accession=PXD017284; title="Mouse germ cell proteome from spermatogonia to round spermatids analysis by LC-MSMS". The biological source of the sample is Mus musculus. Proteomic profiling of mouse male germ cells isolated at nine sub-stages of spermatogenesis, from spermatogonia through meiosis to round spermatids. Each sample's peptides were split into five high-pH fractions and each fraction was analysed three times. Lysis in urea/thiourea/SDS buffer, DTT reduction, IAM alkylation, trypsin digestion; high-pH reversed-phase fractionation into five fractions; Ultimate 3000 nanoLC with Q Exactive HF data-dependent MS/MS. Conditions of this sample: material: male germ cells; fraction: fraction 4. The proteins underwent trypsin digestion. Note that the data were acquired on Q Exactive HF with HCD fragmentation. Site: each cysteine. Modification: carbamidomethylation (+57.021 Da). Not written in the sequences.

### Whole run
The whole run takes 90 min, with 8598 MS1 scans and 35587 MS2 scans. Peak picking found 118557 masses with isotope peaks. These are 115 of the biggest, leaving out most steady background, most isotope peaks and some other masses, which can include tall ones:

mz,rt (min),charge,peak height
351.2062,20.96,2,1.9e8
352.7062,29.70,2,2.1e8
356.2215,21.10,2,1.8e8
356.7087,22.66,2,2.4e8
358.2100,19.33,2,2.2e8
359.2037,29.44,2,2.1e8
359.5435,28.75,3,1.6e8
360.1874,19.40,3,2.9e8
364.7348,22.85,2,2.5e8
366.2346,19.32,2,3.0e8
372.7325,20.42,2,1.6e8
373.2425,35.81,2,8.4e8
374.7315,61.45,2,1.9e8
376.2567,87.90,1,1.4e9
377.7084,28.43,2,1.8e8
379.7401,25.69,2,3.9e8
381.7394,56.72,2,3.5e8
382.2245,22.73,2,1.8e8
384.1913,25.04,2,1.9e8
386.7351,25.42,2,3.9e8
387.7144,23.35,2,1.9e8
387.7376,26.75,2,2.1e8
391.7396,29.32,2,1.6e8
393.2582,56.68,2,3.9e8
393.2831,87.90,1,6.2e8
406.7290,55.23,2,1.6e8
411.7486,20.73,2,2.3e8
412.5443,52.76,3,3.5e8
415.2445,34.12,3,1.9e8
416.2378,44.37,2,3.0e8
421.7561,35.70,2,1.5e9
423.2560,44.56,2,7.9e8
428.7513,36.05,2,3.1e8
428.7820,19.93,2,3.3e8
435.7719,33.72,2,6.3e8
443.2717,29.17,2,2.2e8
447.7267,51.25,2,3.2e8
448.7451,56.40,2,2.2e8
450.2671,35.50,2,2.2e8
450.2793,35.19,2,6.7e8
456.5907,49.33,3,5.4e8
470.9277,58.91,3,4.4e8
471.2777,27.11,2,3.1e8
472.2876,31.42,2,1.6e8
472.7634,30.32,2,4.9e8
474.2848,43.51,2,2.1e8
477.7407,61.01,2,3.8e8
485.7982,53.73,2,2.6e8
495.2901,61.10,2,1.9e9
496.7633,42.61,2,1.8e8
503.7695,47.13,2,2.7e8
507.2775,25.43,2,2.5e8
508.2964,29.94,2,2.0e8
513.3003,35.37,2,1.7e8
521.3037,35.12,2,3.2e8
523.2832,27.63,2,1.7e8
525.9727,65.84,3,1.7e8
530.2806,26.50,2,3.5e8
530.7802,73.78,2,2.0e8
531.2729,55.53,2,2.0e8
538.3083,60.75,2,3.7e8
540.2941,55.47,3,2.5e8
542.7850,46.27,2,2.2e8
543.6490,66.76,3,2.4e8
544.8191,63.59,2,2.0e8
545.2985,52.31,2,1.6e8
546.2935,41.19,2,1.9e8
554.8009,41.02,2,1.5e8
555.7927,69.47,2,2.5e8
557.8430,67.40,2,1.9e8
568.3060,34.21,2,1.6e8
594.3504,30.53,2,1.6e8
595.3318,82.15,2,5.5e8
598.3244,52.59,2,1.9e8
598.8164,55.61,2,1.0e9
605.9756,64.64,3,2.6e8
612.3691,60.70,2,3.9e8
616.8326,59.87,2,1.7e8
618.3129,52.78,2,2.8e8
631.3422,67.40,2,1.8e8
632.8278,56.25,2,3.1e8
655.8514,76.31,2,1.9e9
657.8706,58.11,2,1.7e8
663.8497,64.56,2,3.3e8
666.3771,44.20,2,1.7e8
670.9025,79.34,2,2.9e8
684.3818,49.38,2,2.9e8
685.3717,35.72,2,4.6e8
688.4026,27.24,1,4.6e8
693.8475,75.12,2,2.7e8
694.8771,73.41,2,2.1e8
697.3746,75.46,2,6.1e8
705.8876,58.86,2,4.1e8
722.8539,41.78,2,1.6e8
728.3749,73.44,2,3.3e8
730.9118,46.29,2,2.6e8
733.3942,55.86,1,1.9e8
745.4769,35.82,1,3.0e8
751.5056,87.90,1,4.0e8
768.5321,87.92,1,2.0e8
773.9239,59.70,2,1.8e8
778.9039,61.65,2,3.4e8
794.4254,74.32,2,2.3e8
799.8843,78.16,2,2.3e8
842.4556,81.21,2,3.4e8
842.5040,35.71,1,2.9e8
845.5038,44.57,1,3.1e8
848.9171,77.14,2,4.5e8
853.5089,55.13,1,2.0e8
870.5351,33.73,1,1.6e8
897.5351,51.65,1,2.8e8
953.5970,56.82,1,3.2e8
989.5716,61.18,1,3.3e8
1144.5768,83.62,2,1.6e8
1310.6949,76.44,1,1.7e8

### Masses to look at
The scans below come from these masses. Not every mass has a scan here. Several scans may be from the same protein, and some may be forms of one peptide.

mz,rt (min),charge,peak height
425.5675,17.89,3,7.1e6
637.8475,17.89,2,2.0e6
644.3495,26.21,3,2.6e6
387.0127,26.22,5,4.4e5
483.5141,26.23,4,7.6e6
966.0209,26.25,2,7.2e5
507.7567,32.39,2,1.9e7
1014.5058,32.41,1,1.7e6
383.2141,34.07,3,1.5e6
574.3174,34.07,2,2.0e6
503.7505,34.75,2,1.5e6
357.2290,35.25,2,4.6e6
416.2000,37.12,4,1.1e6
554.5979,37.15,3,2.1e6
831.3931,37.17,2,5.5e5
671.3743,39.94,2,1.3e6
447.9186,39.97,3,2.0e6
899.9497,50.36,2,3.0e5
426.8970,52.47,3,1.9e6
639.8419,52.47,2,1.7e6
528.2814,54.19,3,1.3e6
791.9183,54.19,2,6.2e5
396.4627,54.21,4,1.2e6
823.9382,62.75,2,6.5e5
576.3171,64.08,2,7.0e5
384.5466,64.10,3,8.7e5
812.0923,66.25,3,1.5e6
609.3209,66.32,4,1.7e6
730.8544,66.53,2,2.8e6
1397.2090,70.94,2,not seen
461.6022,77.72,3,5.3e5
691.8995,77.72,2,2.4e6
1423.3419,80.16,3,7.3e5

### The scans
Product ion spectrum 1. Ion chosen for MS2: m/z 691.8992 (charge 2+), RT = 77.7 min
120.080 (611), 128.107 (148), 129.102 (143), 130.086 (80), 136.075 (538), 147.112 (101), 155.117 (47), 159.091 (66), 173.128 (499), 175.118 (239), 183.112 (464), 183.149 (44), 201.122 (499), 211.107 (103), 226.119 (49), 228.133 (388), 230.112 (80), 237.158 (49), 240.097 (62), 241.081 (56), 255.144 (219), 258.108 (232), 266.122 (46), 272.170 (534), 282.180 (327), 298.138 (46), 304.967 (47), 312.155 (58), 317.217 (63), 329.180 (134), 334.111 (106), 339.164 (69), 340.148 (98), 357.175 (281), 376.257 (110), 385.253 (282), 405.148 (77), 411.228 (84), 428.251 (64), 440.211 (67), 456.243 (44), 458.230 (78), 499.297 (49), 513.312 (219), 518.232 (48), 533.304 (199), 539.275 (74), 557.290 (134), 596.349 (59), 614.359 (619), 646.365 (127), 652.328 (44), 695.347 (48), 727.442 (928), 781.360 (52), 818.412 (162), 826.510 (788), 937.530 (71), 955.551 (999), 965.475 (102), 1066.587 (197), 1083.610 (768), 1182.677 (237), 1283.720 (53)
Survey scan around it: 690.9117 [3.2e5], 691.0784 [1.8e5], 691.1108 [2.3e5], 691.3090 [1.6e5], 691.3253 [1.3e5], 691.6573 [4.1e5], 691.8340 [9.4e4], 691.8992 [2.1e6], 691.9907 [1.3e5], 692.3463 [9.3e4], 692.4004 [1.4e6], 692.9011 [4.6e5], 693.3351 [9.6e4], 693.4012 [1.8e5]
Top candidate: VTVQEVLTQLPR
Confidence in the match: 99%
Other contenders: nothing close
Source protein: Focadhesin (Focad, A2AKG8)
Assigned peaks: 173.13 (a2), 175.12 (y1), 183.11 (b2-H2O), 201.12 (b2), 228.13 (int VQ), 230.11 (int TQ), 240.10 (int QE-H2O), 255.14 (y2-NH3), 258.11 (int QE), 272.17 (y2), 282.18 (b3-H2O), 329.18 (int TVQ), 339.16 (int VQE-H2O), 357.18 (int VQE), 385.25 (y3), 428.25 (b4), 456.24 (int VQEV), 513.31 (y4), 533.30 (y9-H2O^2), 539.28 (b5-H2O), 557.29 (b5), 596.35 (y5-H2O), 614.36 (y5), 727.44 (y6), 826.51 (y7), 955.55 (y8), 1066.59 (y9-NH3), 1083.61 (y9), 1182.68 (y10), 1283.72 (y11)
Further peaks fit a co-eluting peptide: ICHQIEYYFGDFNLPR, charge 3, m/z 691.32; its peaks: 499.30 (y4), 646.37 (y5), 781.36 (b6), 818.41 (y7), 965.48 (y8)

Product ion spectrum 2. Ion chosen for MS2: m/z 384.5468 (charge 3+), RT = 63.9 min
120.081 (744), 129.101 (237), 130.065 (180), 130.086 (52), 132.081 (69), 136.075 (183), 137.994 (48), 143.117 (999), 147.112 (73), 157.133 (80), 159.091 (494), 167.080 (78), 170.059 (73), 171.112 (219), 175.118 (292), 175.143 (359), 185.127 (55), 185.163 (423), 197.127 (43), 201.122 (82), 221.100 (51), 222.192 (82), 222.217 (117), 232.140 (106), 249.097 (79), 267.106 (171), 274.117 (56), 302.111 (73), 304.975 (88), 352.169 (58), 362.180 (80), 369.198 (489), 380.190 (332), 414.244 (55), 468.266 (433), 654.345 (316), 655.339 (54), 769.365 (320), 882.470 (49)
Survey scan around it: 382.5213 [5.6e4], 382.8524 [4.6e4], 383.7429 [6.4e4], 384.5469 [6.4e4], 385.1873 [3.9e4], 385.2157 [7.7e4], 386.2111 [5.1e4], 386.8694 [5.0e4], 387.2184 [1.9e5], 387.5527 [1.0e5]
Top candidate: GLVLDWVHGR
Confidence in the match: 99%
Other contenders: nothing close
Source protein: WD repeat-containing protein 81 (Wdr81, Q5ND34)
Assigned peaks: 143.12 (a2), 159.09 (imm. W), 171.11 (b2), 175.12 (y1), 232.14 (y2), 274.12 (int DW-CO), 302.11 (int DW), 352.17 (y3-NH3), 369.20 (y3), 468.27 (y4), 654.35 (y5), 769.37 (y6)

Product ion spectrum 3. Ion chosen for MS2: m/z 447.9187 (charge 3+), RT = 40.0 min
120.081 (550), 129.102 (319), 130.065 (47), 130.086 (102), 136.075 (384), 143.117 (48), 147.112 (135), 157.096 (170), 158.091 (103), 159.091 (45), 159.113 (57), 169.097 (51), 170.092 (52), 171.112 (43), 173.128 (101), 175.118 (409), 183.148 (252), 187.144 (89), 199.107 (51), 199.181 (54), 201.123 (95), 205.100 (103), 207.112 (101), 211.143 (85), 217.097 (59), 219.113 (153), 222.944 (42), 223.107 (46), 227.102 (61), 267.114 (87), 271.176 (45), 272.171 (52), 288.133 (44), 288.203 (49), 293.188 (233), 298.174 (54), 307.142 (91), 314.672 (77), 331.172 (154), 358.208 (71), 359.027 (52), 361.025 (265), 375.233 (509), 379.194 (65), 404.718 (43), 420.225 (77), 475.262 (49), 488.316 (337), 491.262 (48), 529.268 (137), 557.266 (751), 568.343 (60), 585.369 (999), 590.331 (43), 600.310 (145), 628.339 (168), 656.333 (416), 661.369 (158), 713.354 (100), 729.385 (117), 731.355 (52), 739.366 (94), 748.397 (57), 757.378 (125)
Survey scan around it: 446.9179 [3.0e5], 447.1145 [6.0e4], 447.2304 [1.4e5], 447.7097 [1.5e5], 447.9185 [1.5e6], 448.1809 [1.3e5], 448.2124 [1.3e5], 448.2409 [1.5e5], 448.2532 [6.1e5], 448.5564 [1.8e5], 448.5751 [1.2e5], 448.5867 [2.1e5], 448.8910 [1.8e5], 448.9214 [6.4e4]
Top candidate: SSRPEVTPISLR
Confidence in the match: 99%
Other contenders: nothing close
Source protein: GAS2-like protein 1 (Gas2l1, Q8JZP9)
Assigned peaks: 158.09 (y1-NH3), 171.11 (int TP-CO), 173.13 (int VT-CO), 175.12 (y1), 183.15 (int PI-CO), 199.11 (int TP), 201.12 (int VT), 211.14 (int PI), 227.10 (int PE), 271.18 (y2-NH3), 288.20 (y2), 293.19 (y5^2), 298.17 (int VTP), 331.17 (b3), 358.21 (y3-NH3), 375.23 (y3), 379.19 (b7^2), 475.26 (b9-H2O^2), 488.32 (y4), 529.27 (a5), 557.27 (b5), 568.34 (y5-NH3), 585.37 (y5), 628.34 (a6), 656.33 (b6), 729.39 (a7), 739.37 (b7-H2O), 757.38 (b7)

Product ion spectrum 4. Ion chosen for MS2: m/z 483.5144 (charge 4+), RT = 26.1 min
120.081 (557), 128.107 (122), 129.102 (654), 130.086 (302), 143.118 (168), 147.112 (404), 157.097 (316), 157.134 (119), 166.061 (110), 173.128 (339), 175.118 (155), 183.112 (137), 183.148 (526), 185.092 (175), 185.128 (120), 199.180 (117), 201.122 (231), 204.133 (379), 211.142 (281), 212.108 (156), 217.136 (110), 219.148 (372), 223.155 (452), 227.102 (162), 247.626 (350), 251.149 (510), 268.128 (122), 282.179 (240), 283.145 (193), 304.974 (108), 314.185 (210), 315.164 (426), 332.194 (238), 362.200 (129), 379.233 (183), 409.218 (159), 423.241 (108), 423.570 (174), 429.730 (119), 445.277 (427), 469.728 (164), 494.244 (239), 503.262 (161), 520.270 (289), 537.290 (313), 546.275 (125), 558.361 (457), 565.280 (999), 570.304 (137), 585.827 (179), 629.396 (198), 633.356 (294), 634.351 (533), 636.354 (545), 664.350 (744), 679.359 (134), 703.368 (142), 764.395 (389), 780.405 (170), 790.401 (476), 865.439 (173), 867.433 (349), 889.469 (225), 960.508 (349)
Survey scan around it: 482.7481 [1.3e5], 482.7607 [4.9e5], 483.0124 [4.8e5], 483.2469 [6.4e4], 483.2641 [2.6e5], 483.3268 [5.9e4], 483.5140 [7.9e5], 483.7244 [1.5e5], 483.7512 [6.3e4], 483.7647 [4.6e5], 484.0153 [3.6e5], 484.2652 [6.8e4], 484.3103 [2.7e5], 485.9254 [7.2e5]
Top candidate: RHEAAVPPLAVSSSRPEK
Confidence in the match: 99%
Other contenders: nothing close
Source protein: Zinc finger CCCH domain-containing protein 14 (Zc3h14, Q8BJ05)
Assigned peaks: 129.10 (y1-H2O), 130.09 (y1-NH3), 147.11 (y1), 212.11 (b3^2), 247.63 (b4^2), 282.18 (int PLA), 283.15 (b5^2), 379.23 (int PPLA), 423.24 (y12^3), 429.73 (b8^2), 494.24 (b4), 537.29 (a5), 565.28 (b5), 585.83 (y11^2), 634.35 (y12^2), 636.35 (a6), 664.35 (b6), 703.37 (y6), 790.40 (y7), 889.47 (y8), 960.51 (y9)

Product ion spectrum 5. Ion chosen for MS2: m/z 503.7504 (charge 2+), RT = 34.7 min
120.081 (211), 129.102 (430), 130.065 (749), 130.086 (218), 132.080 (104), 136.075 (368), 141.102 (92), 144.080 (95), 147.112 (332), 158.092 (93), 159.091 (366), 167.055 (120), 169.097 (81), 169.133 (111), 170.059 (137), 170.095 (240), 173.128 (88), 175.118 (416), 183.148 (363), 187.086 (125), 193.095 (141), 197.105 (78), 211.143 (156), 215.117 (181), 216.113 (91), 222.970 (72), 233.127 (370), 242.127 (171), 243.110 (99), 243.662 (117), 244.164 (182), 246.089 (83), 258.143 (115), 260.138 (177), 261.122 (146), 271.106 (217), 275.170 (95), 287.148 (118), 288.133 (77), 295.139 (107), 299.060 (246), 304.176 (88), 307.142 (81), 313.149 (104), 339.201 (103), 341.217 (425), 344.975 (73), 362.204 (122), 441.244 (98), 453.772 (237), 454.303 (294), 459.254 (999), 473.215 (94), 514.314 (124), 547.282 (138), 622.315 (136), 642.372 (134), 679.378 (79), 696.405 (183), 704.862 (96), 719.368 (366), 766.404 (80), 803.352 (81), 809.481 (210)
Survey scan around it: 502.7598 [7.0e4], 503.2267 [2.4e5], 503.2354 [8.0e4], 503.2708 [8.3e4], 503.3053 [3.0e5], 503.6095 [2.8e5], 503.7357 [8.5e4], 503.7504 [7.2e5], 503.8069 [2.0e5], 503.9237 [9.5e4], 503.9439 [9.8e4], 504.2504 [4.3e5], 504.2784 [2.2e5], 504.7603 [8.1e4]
Top candidate: WTPYPSQK
Confidence in the match: 99%
Other contenders: nothing close
Source protein: Zinc finger protein 106 (Znf106, O88466)
Assigned peaks: 129.10 (y1-H2O), 130.09 (y1-NH3), 136.08 (imm. Y), 147.11 (y1), 159.09 (imm. W), 258.14 (y2-NH3), 260.14 (a2), 275.17 (y2), 288.13 (b2), 295.14 (int PSQ-H2O), 313.15 (int PSQ), 362.20 (y3), 441.24 (y4-H2O), 459.25 (y4), 622.32 (y5), 719.37 (y6)

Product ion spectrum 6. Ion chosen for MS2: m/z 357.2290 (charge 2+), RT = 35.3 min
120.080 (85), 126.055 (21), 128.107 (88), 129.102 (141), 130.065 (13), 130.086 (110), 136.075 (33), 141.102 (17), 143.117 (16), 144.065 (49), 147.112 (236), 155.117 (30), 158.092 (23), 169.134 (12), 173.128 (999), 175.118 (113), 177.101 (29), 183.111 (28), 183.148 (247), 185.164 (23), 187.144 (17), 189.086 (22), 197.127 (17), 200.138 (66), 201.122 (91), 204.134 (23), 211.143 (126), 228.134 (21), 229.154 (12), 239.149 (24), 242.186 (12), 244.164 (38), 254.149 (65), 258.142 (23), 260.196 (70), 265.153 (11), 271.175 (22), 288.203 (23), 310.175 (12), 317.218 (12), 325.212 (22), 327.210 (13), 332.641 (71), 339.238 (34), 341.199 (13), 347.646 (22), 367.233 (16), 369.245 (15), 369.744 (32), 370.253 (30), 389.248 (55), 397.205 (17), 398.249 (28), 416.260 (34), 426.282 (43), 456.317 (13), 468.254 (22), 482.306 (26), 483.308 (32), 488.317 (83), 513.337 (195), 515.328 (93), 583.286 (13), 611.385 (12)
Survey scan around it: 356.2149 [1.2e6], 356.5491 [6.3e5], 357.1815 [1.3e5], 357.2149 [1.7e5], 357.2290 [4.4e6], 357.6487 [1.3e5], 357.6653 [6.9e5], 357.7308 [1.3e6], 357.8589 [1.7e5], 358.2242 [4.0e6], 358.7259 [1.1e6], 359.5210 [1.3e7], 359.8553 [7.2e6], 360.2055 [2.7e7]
Top candidate: SIGVPIK
Confidence in the match: 80%
Other contenders: nothing close
Source protein: Small nuclear ribonucleoprotein Sm D3 (Snrpd3, P62320), if the peptide is right
Assigned peaks: 129.10 (y1-H2O), 130.09 (y1-NH3), 147.11 (y1), 169.13 (int VP-CO), 173.13 (a2), 183.11 (b2-H2O), 183.15 (int PI-CO), 197.13 (int VP), 201.12 (b2), 211.14 (int PI), 242.19 (y2-H2O), 254.15 (int GVP), 258.14 (b3), 260.20 (y2), 339.24 (y3-H2O), 367.23 (int IGVP), 456.32 (y4), 513.34 (y5)

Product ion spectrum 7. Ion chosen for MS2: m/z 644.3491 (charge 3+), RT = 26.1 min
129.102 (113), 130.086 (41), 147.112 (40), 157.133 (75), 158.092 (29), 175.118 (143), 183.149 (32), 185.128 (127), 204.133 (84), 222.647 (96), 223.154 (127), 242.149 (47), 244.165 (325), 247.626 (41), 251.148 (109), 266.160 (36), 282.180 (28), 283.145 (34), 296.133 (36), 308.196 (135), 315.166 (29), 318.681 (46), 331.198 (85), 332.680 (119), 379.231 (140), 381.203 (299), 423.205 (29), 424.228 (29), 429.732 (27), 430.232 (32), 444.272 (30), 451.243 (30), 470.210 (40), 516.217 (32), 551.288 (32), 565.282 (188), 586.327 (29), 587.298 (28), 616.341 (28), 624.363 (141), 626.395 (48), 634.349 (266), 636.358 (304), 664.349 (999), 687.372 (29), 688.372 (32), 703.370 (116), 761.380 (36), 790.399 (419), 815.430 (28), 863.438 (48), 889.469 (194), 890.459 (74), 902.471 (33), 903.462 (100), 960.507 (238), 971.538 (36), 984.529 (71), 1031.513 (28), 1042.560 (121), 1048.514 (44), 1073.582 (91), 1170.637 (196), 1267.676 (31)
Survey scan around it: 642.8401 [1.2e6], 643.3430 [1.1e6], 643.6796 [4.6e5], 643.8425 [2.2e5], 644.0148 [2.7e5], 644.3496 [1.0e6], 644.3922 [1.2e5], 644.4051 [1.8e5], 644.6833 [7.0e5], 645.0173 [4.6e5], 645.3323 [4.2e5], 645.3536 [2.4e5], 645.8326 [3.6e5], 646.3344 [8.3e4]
The same neutral mass as scan 4, at another charge and at about the same time. Shared peaks include that scan's b6, b8^2, y1, y6, y7, y8, y9 and y12^2.
Top candidate: RHEAAVPPLAVSSSRPEK
Confidence in the match: 99%
Other contenders: nothing close
Source protein: Zinc finger CCCH domain-containing protein 14 (Zc3h14, Q8BJ05)
Assigned peaks: 129.10 (y1-H2O), 130.09 (y1-NH3), 147.11 (y1), 157.13 (int LA-CO), 185.13 (int LA), 242.15 (int AAV), 247.63 (b4^2), 282.18 (int PLA), 283.15 (b5^2), 308.20 (int PPL), 332.68 (b6^2), 379.23 (int PPLA), 381.20 (b7^2), 423.21 (b3), 429.73 (b8^2), 565.28 (b5), 616.34 (y5), 634.35 (y12^2), 636.36 (a6), 664.35 (b6), 703.37 (y6), 790.40 (y7), 889.47 (y8), 960.51 (y9), 971.54 (b9), 1042.56 (b10), 1073.58 (y10), 1170.64 (y11), 1267.68 (y12)

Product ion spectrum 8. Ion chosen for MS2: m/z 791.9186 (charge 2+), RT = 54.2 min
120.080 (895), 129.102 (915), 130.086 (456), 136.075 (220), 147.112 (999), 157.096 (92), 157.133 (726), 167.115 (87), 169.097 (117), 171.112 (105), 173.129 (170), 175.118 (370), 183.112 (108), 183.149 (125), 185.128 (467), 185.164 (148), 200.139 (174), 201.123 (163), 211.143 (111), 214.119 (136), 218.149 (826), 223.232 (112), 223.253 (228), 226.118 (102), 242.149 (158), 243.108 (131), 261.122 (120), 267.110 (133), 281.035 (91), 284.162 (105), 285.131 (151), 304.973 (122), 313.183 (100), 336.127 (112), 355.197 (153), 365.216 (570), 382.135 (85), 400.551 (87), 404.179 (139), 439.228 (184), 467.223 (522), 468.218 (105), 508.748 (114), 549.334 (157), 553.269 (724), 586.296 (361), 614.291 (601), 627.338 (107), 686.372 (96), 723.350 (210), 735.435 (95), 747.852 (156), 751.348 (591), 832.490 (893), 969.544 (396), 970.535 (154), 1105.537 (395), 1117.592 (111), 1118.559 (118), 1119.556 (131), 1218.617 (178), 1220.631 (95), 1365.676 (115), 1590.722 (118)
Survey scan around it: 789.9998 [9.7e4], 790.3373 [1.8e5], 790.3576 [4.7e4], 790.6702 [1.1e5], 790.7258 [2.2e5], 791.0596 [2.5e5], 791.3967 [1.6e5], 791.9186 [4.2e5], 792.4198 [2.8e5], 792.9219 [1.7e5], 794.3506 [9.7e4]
Top candidate: LSEHFHPSVALFAK
Confidence in the match: 99%
Other contenders: nothing close
Source protein: CCAAT/enhancer-binding protein zeta (Cebpz, P53569)
Assigned peaks: 120.08 (imm. F), 129.10 (y1-H2O), 130.09 (y1-NH3), 147.11 (y1), 157.13 (int AL-CO), 171.11 (int VA), 173.13 (a2), 183.11 (b2-H2O), 185.13 (int AL), 200.14 (y2-H2O), 201.12 (b2), 218.15 (y2), 285.13 (int HF), 355.20 (int PSVA), 365.22 (y3), 439.23 (a4), 467.22 (b4), 468.22 (b8^2), 508.75 (b9-H2O^2), 549.33 (y5), 553.27 (b10^2), 586.30 (a5), 614.29 (b5), 627.34 (y11^2), 723.35 (a6), 735.44 (y7), 751.35 (b6), 832.49 (y8), 969.54 (y9), 1105.54 (b10), 1218.62 (b11), 1365.68 (b12)

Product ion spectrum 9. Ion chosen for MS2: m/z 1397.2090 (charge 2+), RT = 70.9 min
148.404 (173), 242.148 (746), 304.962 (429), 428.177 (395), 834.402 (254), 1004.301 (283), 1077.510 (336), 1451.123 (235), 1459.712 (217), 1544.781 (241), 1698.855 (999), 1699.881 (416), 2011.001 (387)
Top candidate: IQIPDSQPQSPGPLGSLSGVGSSGGLSNR picked at isotope +1
Confidence in the match: 60%
Other contenders: nothing close
Source protein: WD repeat-containing protein 81 (Wdr81, Q5ND34), if the peptide is right
Assigned peaks: 242.15 (b2), 834.40 (y9), 1077.51 (y12), 1544.78 (y17), 1698.86 (y19), 2011.00 (y22)

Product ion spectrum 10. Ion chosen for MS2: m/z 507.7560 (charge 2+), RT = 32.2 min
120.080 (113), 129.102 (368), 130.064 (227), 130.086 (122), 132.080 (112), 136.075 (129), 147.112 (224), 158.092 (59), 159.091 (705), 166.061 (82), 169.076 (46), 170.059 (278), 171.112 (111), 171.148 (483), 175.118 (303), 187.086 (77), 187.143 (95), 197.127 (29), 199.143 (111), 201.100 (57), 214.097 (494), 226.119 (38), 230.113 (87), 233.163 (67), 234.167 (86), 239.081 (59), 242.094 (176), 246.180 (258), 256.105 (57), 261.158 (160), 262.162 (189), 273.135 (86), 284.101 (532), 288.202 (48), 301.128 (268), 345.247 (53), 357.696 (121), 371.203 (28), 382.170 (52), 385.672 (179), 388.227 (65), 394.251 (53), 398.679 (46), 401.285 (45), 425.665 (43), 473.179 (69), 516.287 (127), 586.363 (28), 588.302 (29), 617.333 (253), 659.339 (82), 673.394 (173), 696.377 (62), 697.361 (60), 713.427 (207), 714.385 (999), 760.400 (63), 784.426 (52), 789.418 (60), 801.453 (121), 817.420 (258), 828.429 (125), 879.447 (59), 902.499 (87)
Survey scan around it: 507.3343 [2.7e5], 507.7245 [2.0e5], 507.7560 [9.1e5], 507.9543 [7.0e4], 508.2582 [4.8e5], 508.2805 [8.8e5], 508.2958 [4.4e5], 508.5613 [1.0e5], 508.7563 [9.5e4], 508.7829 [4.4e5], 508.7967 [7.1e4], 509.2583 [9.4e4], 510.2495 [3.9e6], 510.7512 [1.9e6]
Top candidate: WNPTQNVR
Confidence in the match: 99%
Other contenders: nothing close
Source protein: Ubiquitin-conjugating enzyme E2 R1 (Cdc34, Q8CFI2) (or a close relative)
Assigned peaks: 158.09 (y1-NH3), 159.09 (imm. W), 175.12 (y1), 273.14 (a2), 284.10 (b2-NH3), 301.13 (b2), 357.70 (y6^2), 371.20 (y3-NH3), 388.23 (y3), 516.29 (y4), 617.33 (y5), 696.38 (y6-H2O), 697.36 (y6-NH3), 714.39 (y6), 828.43 (y7)

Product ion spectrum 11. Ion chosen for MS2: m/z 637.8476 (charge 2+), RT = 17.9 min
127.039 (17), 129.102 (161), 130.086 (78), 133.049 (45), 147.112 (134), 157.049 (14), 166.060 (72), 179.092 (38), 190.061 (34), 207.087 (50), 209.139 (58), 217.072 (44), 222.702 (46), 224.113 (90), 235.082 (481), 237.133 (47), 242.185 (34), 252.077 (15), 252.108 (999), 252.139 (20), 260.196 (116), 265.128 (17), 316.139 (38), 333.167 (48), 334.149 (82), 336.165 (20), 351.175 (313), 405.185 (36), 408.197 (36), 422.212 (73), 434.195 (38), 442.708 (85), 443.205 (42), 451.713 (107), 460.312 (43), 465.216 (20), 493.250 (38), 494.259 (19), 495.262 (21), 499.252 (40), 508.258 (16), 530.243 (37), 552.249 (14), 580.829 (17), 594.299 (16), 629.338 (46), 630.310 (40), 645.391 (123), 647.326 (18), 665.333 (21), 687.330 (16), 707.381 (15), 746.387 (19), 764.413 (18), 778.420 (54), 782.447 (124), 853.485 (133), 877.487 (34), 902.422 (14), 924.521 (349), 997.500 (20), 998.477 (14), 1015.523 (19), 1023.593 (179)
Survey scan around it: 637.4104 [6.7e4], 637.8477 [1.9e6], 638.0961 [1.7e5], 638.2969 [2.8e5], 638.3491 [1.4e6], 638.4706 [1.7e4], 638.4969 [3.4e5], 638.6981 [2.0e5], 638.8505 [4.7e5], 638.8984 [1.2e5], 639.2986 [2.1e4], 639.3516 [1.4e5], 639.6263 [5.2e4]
Top candidate: NHVAAHGQSLLK
Confidence in the match: 99%
Other contenders: nothing close
Source protein: Chromosome alignment-maintaining phosphoprotein 1 (Champ1, Q8K327)
Assigned peaks: 129.10 (y1-H2O), 130.09 (y1-NH3), 147.11 (y1), 209.14 (int HV-CO), 224.11 (a2), 235.08 (b2-NH3), 237.13 (int HV), 242.19 (y2-H2O), 252.11 (b2), 260.20 (y2), 333.17 (b3-H2O), 334.15 (b3-NH3), 351.18 (b3), 405.19 (b4-NH3), 408.20 (b8^2), 422.21 (b4), 442.71 (b9-H2O^2), 443.21 (b9-NH3^2), 451.71 (b9^2), 460.31 (y4), 493.25 (b5), 499.25 (b10-H2O^2), 508.26 (b10^2), 580.83 (y11^2), 629.34 (precursor-NH3^2), 630.31 (b6), 645.39 (y6), 687.33 (b7), 782.45 (y7), 853.49 (y8), 902.42 (b9), 924.52 (y9), 997.50 (b10-H2O), 998.48 (b10-NH3), 1023.59 (y10)

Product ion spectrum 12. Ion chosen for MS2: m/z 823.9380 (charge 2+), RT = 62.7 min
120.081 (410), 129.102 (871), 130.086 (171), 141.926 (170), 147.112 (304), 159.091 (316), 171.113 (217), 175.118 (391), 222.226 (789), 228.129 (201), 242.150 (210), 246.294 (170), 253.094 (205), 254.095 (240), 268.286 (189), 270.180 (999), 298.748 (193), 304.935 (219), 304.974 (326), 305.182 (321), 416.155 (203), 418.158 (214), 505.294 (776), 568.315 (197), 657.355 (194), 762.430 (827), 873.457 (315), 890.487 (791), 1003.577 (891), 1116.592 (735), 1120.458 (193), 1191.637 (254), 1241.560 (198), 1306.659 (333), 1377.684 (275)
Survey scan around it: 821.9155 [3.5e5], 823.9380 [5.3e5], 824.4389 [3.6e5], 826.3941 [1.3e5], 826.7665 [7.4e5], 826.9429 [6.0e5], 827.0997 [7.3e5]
Top candidate: LGVADGMLQTGVTVGTK
Confidence in the match: 99%
Other contenders: nothing close
Source protein: NAD(P)H oxidoreductase RTN4IP1, mitochondrial (Rtn4ip1, Q924D0)
Assigned peaks: 129.10 (y1-H2O), 130.09 (y1-NH3), 147.11 (y1), 171.11 (b2), 242.15 (int LQ), 270.18 (b3), 305.18 (y3), 505.29 (y5), 762.43 (y8), 873.46 (y9-NH3), 890.49 (y9), 1003.58 (y10), 1116.59 (y11-H2O), 1191.64 (y12), 1306.66 (y13), 1377.68 (y14)

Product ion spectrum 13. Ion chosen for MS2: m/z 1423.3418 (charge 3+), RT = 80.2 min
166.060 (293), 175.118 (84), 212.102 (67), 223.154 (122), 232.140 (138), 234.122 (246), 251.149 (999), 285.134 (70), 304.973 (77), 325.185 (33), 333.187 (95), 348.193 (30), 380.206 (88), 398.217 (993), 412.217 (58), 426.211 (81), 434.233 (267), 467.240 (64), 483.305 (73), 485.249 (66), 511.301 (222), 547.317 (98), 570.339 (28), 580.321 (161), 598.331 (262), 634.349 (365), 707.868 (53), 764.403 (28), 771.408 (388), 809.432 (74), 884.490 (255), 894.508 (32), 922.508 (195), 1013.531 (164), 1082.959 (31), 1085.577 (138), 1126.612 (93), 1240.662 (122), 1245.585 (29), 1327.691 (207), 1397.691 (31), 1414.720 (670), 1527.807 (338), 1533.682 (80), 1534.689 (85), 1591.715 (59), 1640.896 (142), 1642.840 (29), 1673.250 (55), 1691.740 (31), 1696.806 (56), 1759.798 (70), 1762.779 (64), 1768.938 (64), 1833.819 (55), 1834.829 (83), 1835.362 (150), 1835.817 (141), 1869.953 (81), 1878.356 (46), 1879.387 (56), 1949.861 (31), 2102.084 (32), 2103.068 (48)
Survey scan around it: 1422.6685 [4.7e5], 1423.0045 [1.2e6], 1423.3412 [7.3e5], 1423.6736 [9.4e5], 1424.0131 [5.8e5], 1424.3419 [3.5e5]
Top candidate: IHFISPNIYCCGAGTAADTDMTTQLISSNLELHSLTTGR picked at isotope +2
Confidence in the match: 98%
Other contenders: nothing close
Source protein: Proteasome subunit beta type-7 (Psmb7, P70195)
Assigned peaks: 175.12 (y1), 212.10 (int PN), 223.15 (a2), 232.14 (y2), 251.15 (b2), 285.13 (int HF), 325.19 (int PNI), 333.19 (y3), 348.19 (b6^2), 380.21 (b3-H2O), 398.22 (b3), 412.22 (int ISPN), 434.23 (y4), 483.31 (a4), 485.25 (int HFIS), 511.30 (b4), 547.32 (y5), 570.34 (a5), 580.32 (b5-H2O), 598.33 (b5), 634.35 (y6), 707.87 (y13^2), 764.40 (y14^2), 771.41 (y7), 809.43 (b7), 884.49 (y8), 922.51 (b8), 1013.53 (y9), 1082.96 (b20^2), 1085.58 (b9), 1126.61 (y10), 1240.66 (y11), 1245.59 (b10), 1327.69 (y12), 1397.69 (y13-NH3), 1414.72 (y13), 1527.81 (y14), 1533.68 (b13), 1534.69 (b13+i), 1640.90 (y15), 1691.74 (b15), 1762.78 (b16), 1768.94 (y16), 1833.82 (b17), 1834.83 (y34^2), 1878.36 (y35^2), 2102.08 (y19)

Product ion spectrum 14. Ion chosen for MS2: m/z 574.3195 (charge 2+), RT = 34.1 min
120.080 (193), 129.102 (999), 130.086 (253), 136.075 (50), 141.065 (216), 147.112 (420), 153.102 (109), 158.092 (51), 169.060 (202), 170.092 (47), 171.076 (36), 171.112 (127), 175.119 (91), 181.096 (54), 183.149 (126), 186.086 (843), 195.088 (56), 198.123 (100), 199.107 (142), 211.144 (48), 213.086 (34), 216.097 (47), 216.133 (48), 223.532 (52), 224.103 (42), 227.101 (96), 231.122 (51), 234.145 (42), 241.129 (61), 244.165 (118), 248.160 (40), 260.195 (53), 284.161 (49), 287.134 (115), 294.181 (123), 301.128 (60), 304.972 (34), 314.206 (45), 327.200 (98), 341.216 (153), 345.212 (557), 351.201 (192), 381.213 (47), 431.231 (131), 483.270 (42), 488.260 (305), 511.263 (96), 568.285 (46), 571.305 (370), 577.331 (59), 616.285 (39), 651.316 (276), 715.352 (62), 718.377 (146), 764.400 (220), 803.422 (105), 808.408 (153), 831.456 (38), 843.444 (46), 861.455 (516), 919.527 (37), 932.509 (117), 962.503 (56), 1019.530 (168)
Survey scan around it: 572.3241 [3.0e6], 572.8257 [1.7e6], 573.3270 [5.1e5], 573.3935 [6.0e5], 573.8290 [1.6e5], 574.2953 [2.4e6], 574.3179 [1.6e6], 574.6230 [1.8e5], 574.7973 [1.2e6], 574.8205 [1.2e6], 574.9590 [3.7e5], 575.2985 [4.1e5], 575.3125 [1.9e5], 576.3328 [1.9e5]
Top candidate: KSTLFPEPTK
Confidence in the match: 99%
Other contenders: nothing close
Source protein: Chromosome alignment-maintaining phosphoprotein 1 (Champ1, Q8K327)
Assigned peaks: 120.08 (imm. F), 129.10 (y1-H2O), 130.09 (y1-NH3), 147.11 (y1), 198.12 (b2-H2O), 199.11 (b2-NH3), 216.13 (b2), 248.16 (y2), 327.20 (y3-H2O), 345.21 (y3), 571.31 (y5), 577.33 (b5), 718.38 (y6), 803.42 (b7), 831.46 (y7), 932.51 (y8), 1019.53 (y9)

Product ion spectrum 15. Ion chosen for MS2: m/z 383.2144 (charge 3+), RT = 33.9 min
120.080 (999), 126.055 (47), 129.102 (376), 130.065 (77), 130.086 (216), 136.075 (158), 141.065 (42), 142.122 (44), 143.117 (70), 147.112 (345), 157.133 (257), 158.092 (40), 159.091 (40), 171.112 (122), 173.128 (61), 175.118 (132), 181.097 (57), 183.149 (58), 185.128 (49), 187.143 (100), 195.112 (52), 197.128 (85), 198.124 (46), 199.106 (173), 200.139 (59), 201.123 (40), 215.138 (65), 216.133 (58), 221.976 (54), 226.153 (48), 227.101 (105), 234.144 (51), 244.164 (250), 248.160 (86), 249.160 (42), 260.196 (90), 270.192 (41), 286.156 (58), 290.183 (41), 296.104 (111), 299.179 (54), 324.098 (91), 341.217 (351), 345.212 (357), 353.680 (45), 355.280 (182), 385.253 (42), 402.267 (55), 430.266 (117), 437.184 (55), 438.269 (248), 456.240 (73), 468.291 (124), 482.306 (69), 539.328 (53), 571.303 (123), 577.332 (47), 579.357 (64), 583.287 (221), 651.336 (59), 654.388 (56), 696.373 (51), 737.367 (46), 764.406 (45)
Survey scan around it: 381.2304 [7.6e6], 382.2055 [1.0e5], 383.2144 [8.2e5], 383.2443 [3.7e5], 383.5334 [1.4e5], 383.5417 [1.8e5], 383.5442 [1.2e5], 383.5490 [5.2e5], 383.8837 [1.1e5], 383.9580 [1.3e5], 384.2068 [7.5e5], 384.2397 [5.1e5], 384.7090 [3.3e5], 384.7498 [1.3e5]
The same neutral mass as scan 14, at another charge and at about the same time. Shared peaks include that scan's b2, b5, y1, y2, y3 and y5.
Top candidate: KSTLFPEPTK
Confidence in the match: 99%
Other contenders: nothing close
Source protein: Chromosome alignment-maintaining phosphoprotein 1 (Champ1, Q8K327)
Assigned peaks: 120.08 (imm. F), 129.10 (y1-H2O), 130.09 (y1-NH3), 147.11 (y1), 198.12 (b2-H2O), 199.11 (b2-NH3), 216.13 (b2), 248.16 (y2), 286.16 (y5^2), 345.21 (y3), 402.27 (a4), 430.27 (b4), 456.24 (y4-H2O), 571.30 (y5), 577.33 (b5)

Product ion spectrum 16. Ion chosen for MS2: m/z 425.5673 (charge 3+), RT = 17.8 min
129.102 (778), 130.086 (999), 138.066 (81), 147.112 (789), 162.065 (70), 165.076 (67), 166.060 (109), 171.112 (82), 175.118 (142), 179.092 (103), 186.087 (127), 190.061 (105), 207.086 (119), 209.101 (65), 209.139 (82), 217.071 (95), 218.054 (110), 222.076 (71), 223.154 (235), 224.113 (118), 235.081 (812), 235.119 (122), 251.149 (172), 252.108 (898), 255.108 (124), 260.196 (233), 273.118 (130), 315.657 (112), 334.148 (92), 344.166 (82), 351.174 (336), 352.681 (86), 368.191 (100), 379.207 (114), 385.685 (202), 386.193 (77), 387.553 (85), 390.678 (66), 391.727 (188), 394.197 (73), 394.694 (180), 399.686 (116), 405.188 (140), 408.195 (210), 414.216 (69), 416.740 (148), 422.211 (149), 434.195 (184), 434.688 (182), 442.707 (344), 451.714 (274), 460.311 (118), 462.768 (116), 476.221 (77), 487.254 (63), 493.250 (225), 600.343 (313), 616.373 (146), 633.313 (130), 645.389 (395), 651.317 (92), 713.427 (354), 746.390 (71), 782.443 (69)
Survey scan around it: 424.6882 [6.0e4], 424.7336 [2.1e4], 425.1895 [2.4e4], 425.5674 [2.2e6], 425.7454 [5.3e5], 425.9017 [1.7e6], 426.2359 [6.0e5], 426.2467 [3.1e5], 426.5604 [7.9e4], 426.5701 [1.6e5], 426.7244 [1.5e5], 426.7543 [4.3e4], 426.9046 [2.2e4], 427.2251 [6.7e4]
Same neutral mass as scan 11, at another charge and at about the same time. Recurring here: that scan's b5, b8^2, b9^2, y1, y2, y4, y6 and y7.
Top candidate: NHVAAHGQSLLK
Confidence in the match: 99%
Other contenders: nothing close
Source protein: Chromosome alignment-maintaining phosphoprotein 1 (Champ1, Q8K327)
Assigned peaks: 129.10 (y1-H2O), 130.09 (y1-NH3), 147.11 (y1), 171.11 (int VA), 186.09 (int GQ), 209.10 (int AH), 224.11 (a2), 235.08 (b2-NH3), 252.11 (b2), 255.11 (int GQS-H2O), 260.20 (y2), 273.12 (int GQS), 315.66 (b6^2), 334.15 (b3-NH3), 344.17 (b7^2), 351.17 (b3), 379.21 (int HVAA), 387.55 (y11^3), 391.73 (y7^2), 399.69 (b8-NH3^2), 405.19 (b4-NH3), 408.20 (b8^2), 422.21 (b4), 442.71 (b9-H2O^2), 451.71 (b9^2), 460.31 (y4), 462.77 (y9^2), 476.22 (b5-NH3), 493.25 (b5), 645.39 (y6), 782.44 (y7)

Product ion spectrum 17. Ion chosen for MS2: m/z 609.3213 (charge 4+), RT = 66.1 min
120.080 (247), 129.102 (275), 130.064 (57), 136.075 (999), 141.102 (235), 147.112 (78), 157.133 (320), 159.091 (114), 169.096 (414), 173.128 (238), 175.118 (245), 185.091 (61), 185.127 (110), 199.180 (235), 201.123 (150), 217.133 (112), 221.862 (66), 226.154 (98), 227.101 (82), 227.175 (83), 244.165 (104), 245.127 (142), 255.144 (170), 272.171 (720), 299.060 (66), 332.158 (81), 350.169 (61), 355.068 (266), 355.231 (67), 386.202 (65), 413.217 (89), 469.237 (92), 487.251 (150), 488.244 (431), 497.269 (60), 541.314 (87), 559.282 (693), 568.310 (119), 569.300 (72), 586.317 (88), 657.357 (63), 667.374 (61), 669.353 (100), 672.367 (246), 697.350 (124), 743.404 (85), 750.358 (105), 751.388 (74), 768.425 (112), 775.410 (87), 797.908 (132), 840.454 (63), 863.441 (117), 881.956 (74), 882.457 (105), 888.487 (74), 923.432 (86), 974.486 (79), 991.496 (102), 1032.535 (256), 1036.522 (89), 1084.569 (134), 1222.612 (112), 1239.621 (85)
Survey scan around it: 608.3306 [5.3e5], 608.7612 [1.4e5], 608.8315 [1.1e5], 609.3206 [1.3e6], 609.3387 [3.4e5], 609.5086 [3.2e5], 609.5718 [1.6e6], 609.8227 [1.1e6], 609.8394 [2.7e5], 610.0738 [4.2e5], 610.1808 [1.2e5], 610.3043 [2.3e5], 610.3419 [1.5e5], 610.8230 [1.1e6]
Top candidate: KPSPAESPELWKPFPAIASEPR
Confidence in the match: 99%
Other contenders: nothing close
Source protein: Chromosome alignment-maintaining phosphoprotein 1 (Champ1, Q8K327)
Assigned peaks: 120.08 (imm. F), 159.09 (imm. W), 175.12 (y1), 226.15 (b2), 255.14 (y2-NH3), 272.17 (y2), 413.22 (int PFPA), 488.24 (y4), 559.28 (y5), 669.35 (a7), 672.37 (y6), 697.35 (b7), 743.40 (y7), 797.91 (b14^2), 840.45 (y8), 881.96 (b16^2), 882.46 (b16^2+i), 923.43 (b9), 1036.52 (b10), 1084.57 (y10), 1222.61 (b11)

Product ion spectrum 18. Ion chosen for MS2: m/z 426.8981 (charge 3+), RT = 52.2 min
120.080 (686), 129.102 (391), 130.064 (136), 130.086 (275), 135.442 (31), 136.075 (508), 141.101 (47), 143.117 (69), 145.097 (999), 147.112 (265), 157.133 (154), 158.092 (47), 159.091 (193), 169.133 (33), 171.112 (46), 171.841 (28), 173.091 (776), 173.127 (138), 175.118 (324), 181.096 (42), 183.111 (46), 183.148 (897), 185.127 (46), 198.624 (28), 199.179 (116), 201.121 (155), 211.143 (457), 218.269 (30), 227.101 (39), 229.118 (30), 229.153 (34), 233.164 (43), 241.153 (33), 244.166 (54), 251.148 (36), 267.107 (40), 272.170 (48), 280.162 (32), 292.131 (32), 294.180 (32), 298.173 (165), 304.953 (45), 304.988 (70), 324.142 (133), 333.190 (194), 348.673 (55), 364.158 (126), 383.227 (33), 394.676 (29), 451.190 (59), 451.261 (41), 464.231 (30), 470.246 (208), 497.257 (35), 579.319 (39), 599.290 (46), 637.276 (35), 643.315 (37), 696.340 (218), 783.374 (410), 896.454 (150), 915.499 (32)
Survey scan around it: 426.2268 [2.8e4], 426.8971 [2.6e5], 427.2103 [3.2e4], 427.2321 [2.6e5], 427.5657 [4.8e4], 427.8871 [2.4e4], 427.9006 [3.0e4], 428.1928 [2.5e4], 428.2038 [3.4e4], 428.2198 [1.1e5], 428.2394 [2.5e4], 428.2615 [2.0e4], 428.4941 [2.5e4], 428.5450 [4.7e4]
Top candidate: TALPLSPEHWK
Confidence in the match: 99%
Other contenders: nothing close
Source protein: Chromosome alignment-maintaining phosphoprotein 1 (Champ1, Q8K327)
Assigned peaks: 129.10 (y1-H2O), 130.09 (y1-NH3), 145.10 (a2), 147.11 (y1), 157.13 (int AL-CO), 159.09 (imm. W), 173.09 (b2), 173.13 (int LS-CO), 183.11 (int LS-H2O), 183.15 (int LP-CO), 185.13 (int AL), 201.12 (int LS), 211.14 (int LP), 227.10 (int PE), 267.11 (int EH), 280.16 (int PLS-H2O), 298.17 (int PLS), 324.14 (int HW), 333.19 (y2), 348.67 (y5^2), 364.16 (int PEH), 383.23 (b4), 451.19 (int SPEH), 470.25 (y3), 497.26 (y8^2), 599.29 (y4), 696.34 (y5), 783.37 (y6), 896.45 (y7)

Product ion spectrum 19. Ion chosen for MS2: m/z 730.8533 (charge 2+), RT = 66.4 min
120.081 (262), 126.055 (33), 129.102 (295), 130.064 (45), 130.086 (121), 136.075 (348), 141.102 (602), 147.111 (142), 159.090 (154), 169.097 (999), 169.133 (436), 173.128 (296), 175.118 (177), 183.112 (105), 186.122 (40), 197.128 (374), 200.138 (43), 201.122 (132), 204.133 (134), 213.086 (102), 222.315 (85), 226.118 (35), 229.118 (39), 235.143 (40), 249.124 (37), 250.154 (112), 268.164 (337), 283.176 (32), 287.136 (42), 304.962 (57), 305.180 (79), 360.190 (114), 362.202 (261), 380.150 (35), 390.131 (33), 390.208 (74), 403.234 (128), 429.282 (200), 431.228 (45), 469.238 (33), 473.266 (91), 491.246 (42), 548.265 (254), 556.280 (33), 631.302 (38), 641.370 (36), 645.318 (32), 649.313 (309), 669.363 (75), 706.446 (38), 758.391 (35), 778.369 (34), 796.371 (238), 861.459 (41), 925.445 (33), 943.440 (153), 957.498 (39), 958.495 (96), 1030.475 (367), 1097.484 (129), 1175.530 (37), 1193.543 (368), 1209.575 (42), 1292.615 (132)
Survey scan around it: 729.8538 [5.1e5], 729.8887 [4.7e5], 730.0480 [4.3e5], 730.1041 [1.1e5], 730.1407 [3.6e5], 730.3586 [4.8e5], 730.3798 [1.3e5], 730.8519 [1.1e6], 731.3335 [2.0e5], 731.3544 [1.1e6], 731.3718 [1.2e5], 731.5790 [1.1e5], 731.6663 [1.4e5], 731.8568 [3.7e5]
Top candidate: APVYSFFTGEGTGK
Confidence in the match: 99%
Other contenders: nothing close
Source protein: Zinc finger protein 106 (Znf106, O88466)
Assigned peaks: 120.08 (imm. F), 129.10 (y1-H2O), 130.09 (y1-NH3), 136.08 (imm. Y), 141.10 (a2), 147.11 (y1), 169.10 (b2), 169.13 (int PV-CO), 186.12 (y2-H2O), 197.13 (int PV), 204.13 (y2), 249.12 (int FT), 250.15 (b3-H2O), 268.16 (b3), 305.18 (y3), 360.19 (int PVY), 362.20 (y4), 403.23 (a4), 431.23 (b4), 491.25 (y5), 548.27 (y6), 631.30 (y7-H2O), 649.31 (y7), 778.37 (y8-H2O), 796.37 (y8), 925.45 (y9-H2O), 943.44 (y9), 1030.48 (y10), 1175.53 (y11-H2O), 1193.54 (y11), 1292.62 (y12)

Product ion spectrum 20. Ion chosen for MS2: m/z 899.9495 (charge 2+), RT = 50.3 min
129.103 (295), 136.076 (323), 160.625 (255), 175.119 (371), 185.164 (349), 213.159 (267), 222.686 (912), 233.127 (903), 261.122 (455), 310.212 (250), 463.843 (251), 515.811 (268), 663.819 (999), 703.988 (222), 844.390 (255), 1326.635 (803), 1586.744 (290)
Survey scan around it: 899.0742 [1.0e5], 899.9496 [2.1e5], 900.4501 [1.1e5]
Top candidate: VLPYPFTHHQQFER
Confidence in the match: 90%
Other contenders: nothing close
Source protein: U3 small nucleolar RNA-associated protein 14 homolog A (Utp14a, Q640M1)
Assigned peaks: 136.08 (imm. Y), 175.12 (y1), 185.16 (a2), 213.16 (b2), 233.13 (int PY-CO), 261.12 (int PY), 310.21 (b3), 663.82 (y10^2), 1326.64 (y10), 1586.74 (y12)

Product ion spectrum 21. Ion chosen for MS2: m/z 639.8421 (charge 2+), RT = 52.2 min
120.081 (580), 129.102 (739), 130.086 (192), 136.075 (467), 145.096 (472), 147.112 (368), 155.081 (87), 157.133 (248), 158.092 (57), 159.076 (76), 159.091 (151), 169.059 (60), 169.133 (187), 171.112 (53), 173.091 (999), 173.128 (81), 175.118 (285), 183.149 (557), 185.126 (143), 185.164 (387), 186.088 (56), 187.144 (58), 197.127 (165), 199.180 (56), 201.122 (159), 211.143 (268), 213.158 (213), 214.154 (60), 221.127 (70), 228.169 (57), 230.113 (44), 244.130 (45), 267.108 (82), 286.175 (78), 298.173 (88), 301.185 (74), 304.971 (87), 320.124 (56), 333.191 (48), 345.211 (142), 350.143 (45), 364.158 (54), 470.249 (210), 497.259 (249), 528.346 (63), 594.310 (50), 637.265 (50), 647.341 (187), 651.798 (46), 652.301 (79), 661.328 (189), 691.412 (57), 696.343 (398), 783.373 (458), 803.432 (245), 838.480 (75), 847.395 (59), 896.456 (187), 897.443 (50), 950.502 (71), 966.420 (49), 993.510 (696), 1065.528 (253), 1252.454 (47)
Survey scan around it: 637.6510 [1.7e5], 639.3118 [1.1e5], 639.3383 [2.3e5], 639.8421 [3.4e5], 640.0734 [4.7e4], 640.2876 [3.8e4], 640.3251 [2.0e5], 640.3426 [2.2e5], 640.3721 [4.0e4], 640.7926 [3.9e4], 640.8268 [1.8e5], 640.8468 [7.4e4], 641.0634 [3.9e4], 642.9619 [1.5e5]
Same neutral mass as scan 18, at another charge and at about the same time. Shared peaks include scan 18's b2, y1, y2, y3, y5, y6, y7 and y8^2.
Top candidate: TALPLSPEHWK
Confidence in the match: 99%
Other contenders: nothing close
Source protein: Chromosome alignment-maintaining phosphoprotein 1 (Champ1, Q8K327)
Assigned peaks: 129.10 (y1-H2O), 130.09 (y1-NH3), 145.10 (a2), 147.11 (y1), 155.08 (b2-H2O), 159.09 (imm. W), 173.09 (b2), 286.18 (b3), 298.17 (int PLS), 333.19 (y2), 364.16 (int PEH), 470.25 (y3), 497.26 (y8^2), 661.33 (int PLSPEH), 696.34 (y5), 783.37 (y6), 896.46 (y7), 993.51 (y8)

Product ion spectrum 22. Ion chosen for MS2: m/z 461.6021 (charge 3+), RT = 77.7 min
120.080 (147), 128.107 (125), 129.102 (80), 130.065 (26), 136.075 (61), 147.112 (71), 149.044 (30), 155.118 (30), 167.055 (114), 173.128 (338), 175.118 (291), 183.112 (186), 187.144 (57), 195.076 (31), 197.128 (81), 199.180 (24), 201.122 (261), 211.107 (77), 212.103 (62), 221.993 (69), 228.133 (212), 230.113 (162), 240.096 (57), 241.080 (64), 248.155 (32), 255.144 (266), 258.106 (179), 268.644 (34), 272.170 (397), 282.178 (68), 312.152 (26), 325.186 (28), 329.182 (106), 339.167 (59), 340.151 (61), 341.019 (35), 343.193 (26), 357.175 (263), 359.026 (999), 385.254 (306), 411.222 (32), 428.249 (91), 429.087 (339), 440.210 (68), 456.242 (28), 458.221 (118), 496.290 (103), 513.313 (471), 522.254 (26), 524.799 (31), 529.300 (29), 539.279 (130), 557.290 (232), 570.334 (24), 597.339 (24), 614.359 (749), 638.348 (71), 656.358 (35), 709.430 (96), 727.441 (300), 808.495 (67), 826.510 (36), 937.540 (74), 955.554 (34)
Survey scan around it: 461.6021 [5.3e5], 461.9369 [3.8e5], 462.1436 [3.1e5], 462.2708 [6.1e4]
The same neutral mass as scan 1, at another charge and at about the same time. Shared peaks include scan 1's y1, y2, y3, y4, y5, y6, y7 and y8.
Top candidate: VTVQEVLTQLPR
Confidence in the match: 99%
Other contenders: nothing close
Source protein: Focadhesin (Focad, A2AKG8)
Assigned peaks: 173.13 (a2), 175.12 (y1), 183.11 (b2-H2O), 201.12 (b2), 212.10 (int TQ-H2O), 228.13 (int VQ), 230.11 (int TQ), 240.10 (int QE-H2O), 255.14 (y2-NH3), 258.11 (int QE), 272.17 (y2), 282.18 (b3-H2O), 325.19 (int LTQ-H2O), 329.18 (int TVQ), 339.17 (int VQE-H2O), 343.19 (int LTQ), 357.18 (int VQE), 385.25 (y3), 411.22 (b4-NH3), 428.25 (b4), 456.24 (int VQEV), 458.22 (int TVQE), 496.29 (y4-NH3), 513.31 (y4), 539.28 (b5-H2O), 557.29 (b5), 614.36 (y5), 638.35 (b6-H2O), 656.36 (b6), 709.43 (y6-H2O), 727.44 (y6), 808.50 (y7-H2O), 826.51 (y7), 937.54 (y8-H2O), 955.55 (y8)

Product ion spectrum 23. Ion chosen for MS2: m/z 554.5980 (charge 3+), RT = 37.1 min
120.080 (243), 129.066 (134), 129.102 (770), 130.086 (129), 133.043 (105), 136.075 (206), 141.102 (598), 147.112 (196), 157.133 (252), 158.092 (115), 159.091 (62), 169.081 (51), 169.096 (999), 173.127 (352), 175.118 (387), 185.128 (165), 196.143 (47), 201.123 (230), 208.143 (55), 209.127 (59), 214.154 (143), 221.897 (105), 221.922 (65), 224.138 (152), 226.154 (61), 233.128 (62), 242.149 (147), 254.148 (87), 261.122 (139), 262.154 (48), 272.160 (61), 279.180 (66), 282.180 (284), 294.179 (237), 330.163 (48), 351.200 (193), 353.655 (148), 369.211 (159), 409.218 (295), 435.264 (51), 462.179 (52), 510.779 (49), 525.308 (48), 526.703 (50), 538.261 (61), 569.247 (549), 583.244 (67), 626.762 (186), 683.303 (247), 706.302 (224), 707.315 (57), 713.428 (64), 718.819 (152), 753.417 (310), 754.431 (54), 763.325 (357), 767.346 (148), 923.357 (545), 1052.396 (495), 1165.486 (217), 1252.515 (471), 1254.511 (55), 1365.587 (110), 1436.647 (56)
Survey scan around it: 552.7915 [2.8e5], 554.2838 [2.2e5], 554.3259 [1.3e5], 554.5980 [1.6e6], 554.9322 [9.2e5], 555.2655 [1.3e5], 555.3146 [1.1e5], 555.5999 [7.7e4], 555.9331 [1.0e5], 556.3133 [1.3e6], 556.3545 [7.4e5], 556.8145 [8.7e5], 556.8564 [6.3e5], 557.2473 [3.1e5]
Top candidate: KPALSLECGHCSFR
Confidence in the match: 99%
Other contenders: nothing close
Source protein: Chromosome alignment-maintaining phosphoprotein 1 (Champ1, Q8K327)
Assigned peaks: 120.08 (imm. F), 133.04 (imm. C(cam)), 141.10 (int PA-CO), 157.13 (int AL-CO), 158.09 (y1-NH3), 169.10 (int PA), 173.13 (int LS-CO), 175.12 (y1), 185.13 (int AL), 201.12 (int LS), 208.14 (b2-H2O), 209.13 (b2-NH3), 226.15 (b2), 254.15 (int ALS-H2O), 272.16 (int ALS), 279.18 (b3-H2O), 282.18 (int PAL), 330.16 (int SLE), 353.66 (y5^2), 369.21 (int PALS), 409.22 (y3), 462.18 (y7^2), 526.70 (y8^2), 538.26 (b10-H2O^2), 569.25 (y4), 583.24 (y9^2), 626.76 (y10^2), 683.30 (y11^2), 706.30 (y5), 718.82 (y12^2), 763.33 (y6), 767.35 (y13^2), 923.36 (y7), 1052.40 (y8), 1165.49 (y9), 1252.52 (y10), 1365.59 (y11), 1436.65 (y12)

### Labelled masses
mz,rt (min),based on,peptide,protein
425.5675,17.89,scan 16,NHVAAHGQSLLK,Champ1
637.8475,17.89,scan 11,NHVAAHGQSLLK,Champ1
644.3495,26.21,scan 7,RHEAAVPPLAVSSSRPEK,Zc3h14
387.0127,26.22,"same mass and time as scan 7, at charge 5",RHEAAVPPLAVSSSRPEK,Zc3h14
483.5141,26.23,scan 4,RHEAAVPPLAVSSSRPEK,Zc3h14
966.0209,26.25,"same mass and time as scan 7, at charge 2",RHEAAVPPLAVSSSRPEK,Zc3h14
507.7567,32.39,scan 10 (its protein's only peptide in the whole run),WNPTQNVR,Cdc34 (or a close relative) (rests on one peptide)
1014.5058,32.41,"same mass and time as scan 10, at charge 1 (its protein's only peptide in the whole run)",WNPTQNVR,Cdc34 (or a close relative) (rests on one peptide)
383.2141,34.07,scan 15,KSTLFPEPTK,Champ1
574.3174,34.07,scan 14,KSTLFPEPTK,Champ1
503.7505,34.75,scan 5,WTPYPSQK,Znf106
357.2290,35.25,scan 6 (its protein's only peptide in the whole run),SIGVPIK (uncertain),"Snrpd3, if the peptide is right (rests on one peptide)"
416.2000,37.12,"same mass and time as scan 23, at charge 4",KPALSLECGHCSFR,Champ1
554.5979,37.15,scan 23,KPALSLECGHCSFR,Champ1
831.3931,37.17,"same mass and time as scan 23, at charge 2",KPALSLECGHCSFR,Champ1
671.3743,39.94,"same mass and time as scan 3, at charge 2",SSRPEVTPISLR,Gas2l1
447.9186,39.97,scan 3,SSRPEVTPISLR,Gas2l1
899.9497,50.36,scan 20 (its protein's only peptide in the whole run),VLPYPFTHHQQFER,Utp14a (rests on one peptide)
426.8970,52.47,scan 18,TALPLSPEHWK,Champ1
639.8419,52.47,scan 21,TALPLSPEHWK,Champ1
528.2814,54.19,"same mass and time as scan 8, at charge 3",LSEHFHPSVALFAK,Cebpz
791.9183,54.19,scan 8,LSEHFHPSVALFAK,Cebpz
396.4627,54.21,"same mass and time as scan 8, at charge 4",LSEHFHPSVALFAK,Cebpz
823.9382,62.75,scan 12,LGVADGMLQTGVTVGTK,Rtn4ip1
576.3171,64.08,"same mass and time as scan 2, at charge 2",GLVLDWVHGR,Wdr81
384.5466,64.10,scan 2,GLVLDWVHGR,Wdr81
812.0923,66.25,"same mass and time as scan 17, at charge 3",KPSPAESPELWKPFPAIASEPR,Champ1
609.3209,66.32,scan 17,KPSPAESPELWKPFPAIASEPR,Champ1
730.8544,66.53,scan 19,APVYSFFTGEGTGK,Znf106
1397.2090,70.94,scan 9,IQIPDSQPQSPGPLGSLSGVGSSGGLSNR picked at isotope +1 (uncertain),"Wdr81, if the peptide is right"
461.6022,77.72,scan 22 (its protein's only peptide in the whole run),VTVQEVLTQLPR,Focad (rests on one peptide)
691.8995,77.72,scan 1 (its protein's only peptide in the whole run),VTVQEVLTQLPR,Focad (rests on one peptide)
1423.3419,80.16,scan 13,IHFISPNIYCCGAGTAADTDMTTQLISSNLELHSLTTGR picked at isotope +2,Psmb7

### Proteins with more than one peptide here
- Scans 5 and 19: 2 peptides of Zinc finger protein 106 (Znf106, O88466). These scans cover residues 368-375 and 887-900 of its 1888 residues.
- Scans 11, 14, 15, 16, 17, 18, 21 and 23: 5 peptides of Chromosome alignment-maintaining phosphoprotein 1 (Champ1, Q8K327). These scans cover residues 9-22, 270-291, 389-399, 517-526 and 745-756 of its 802 residues.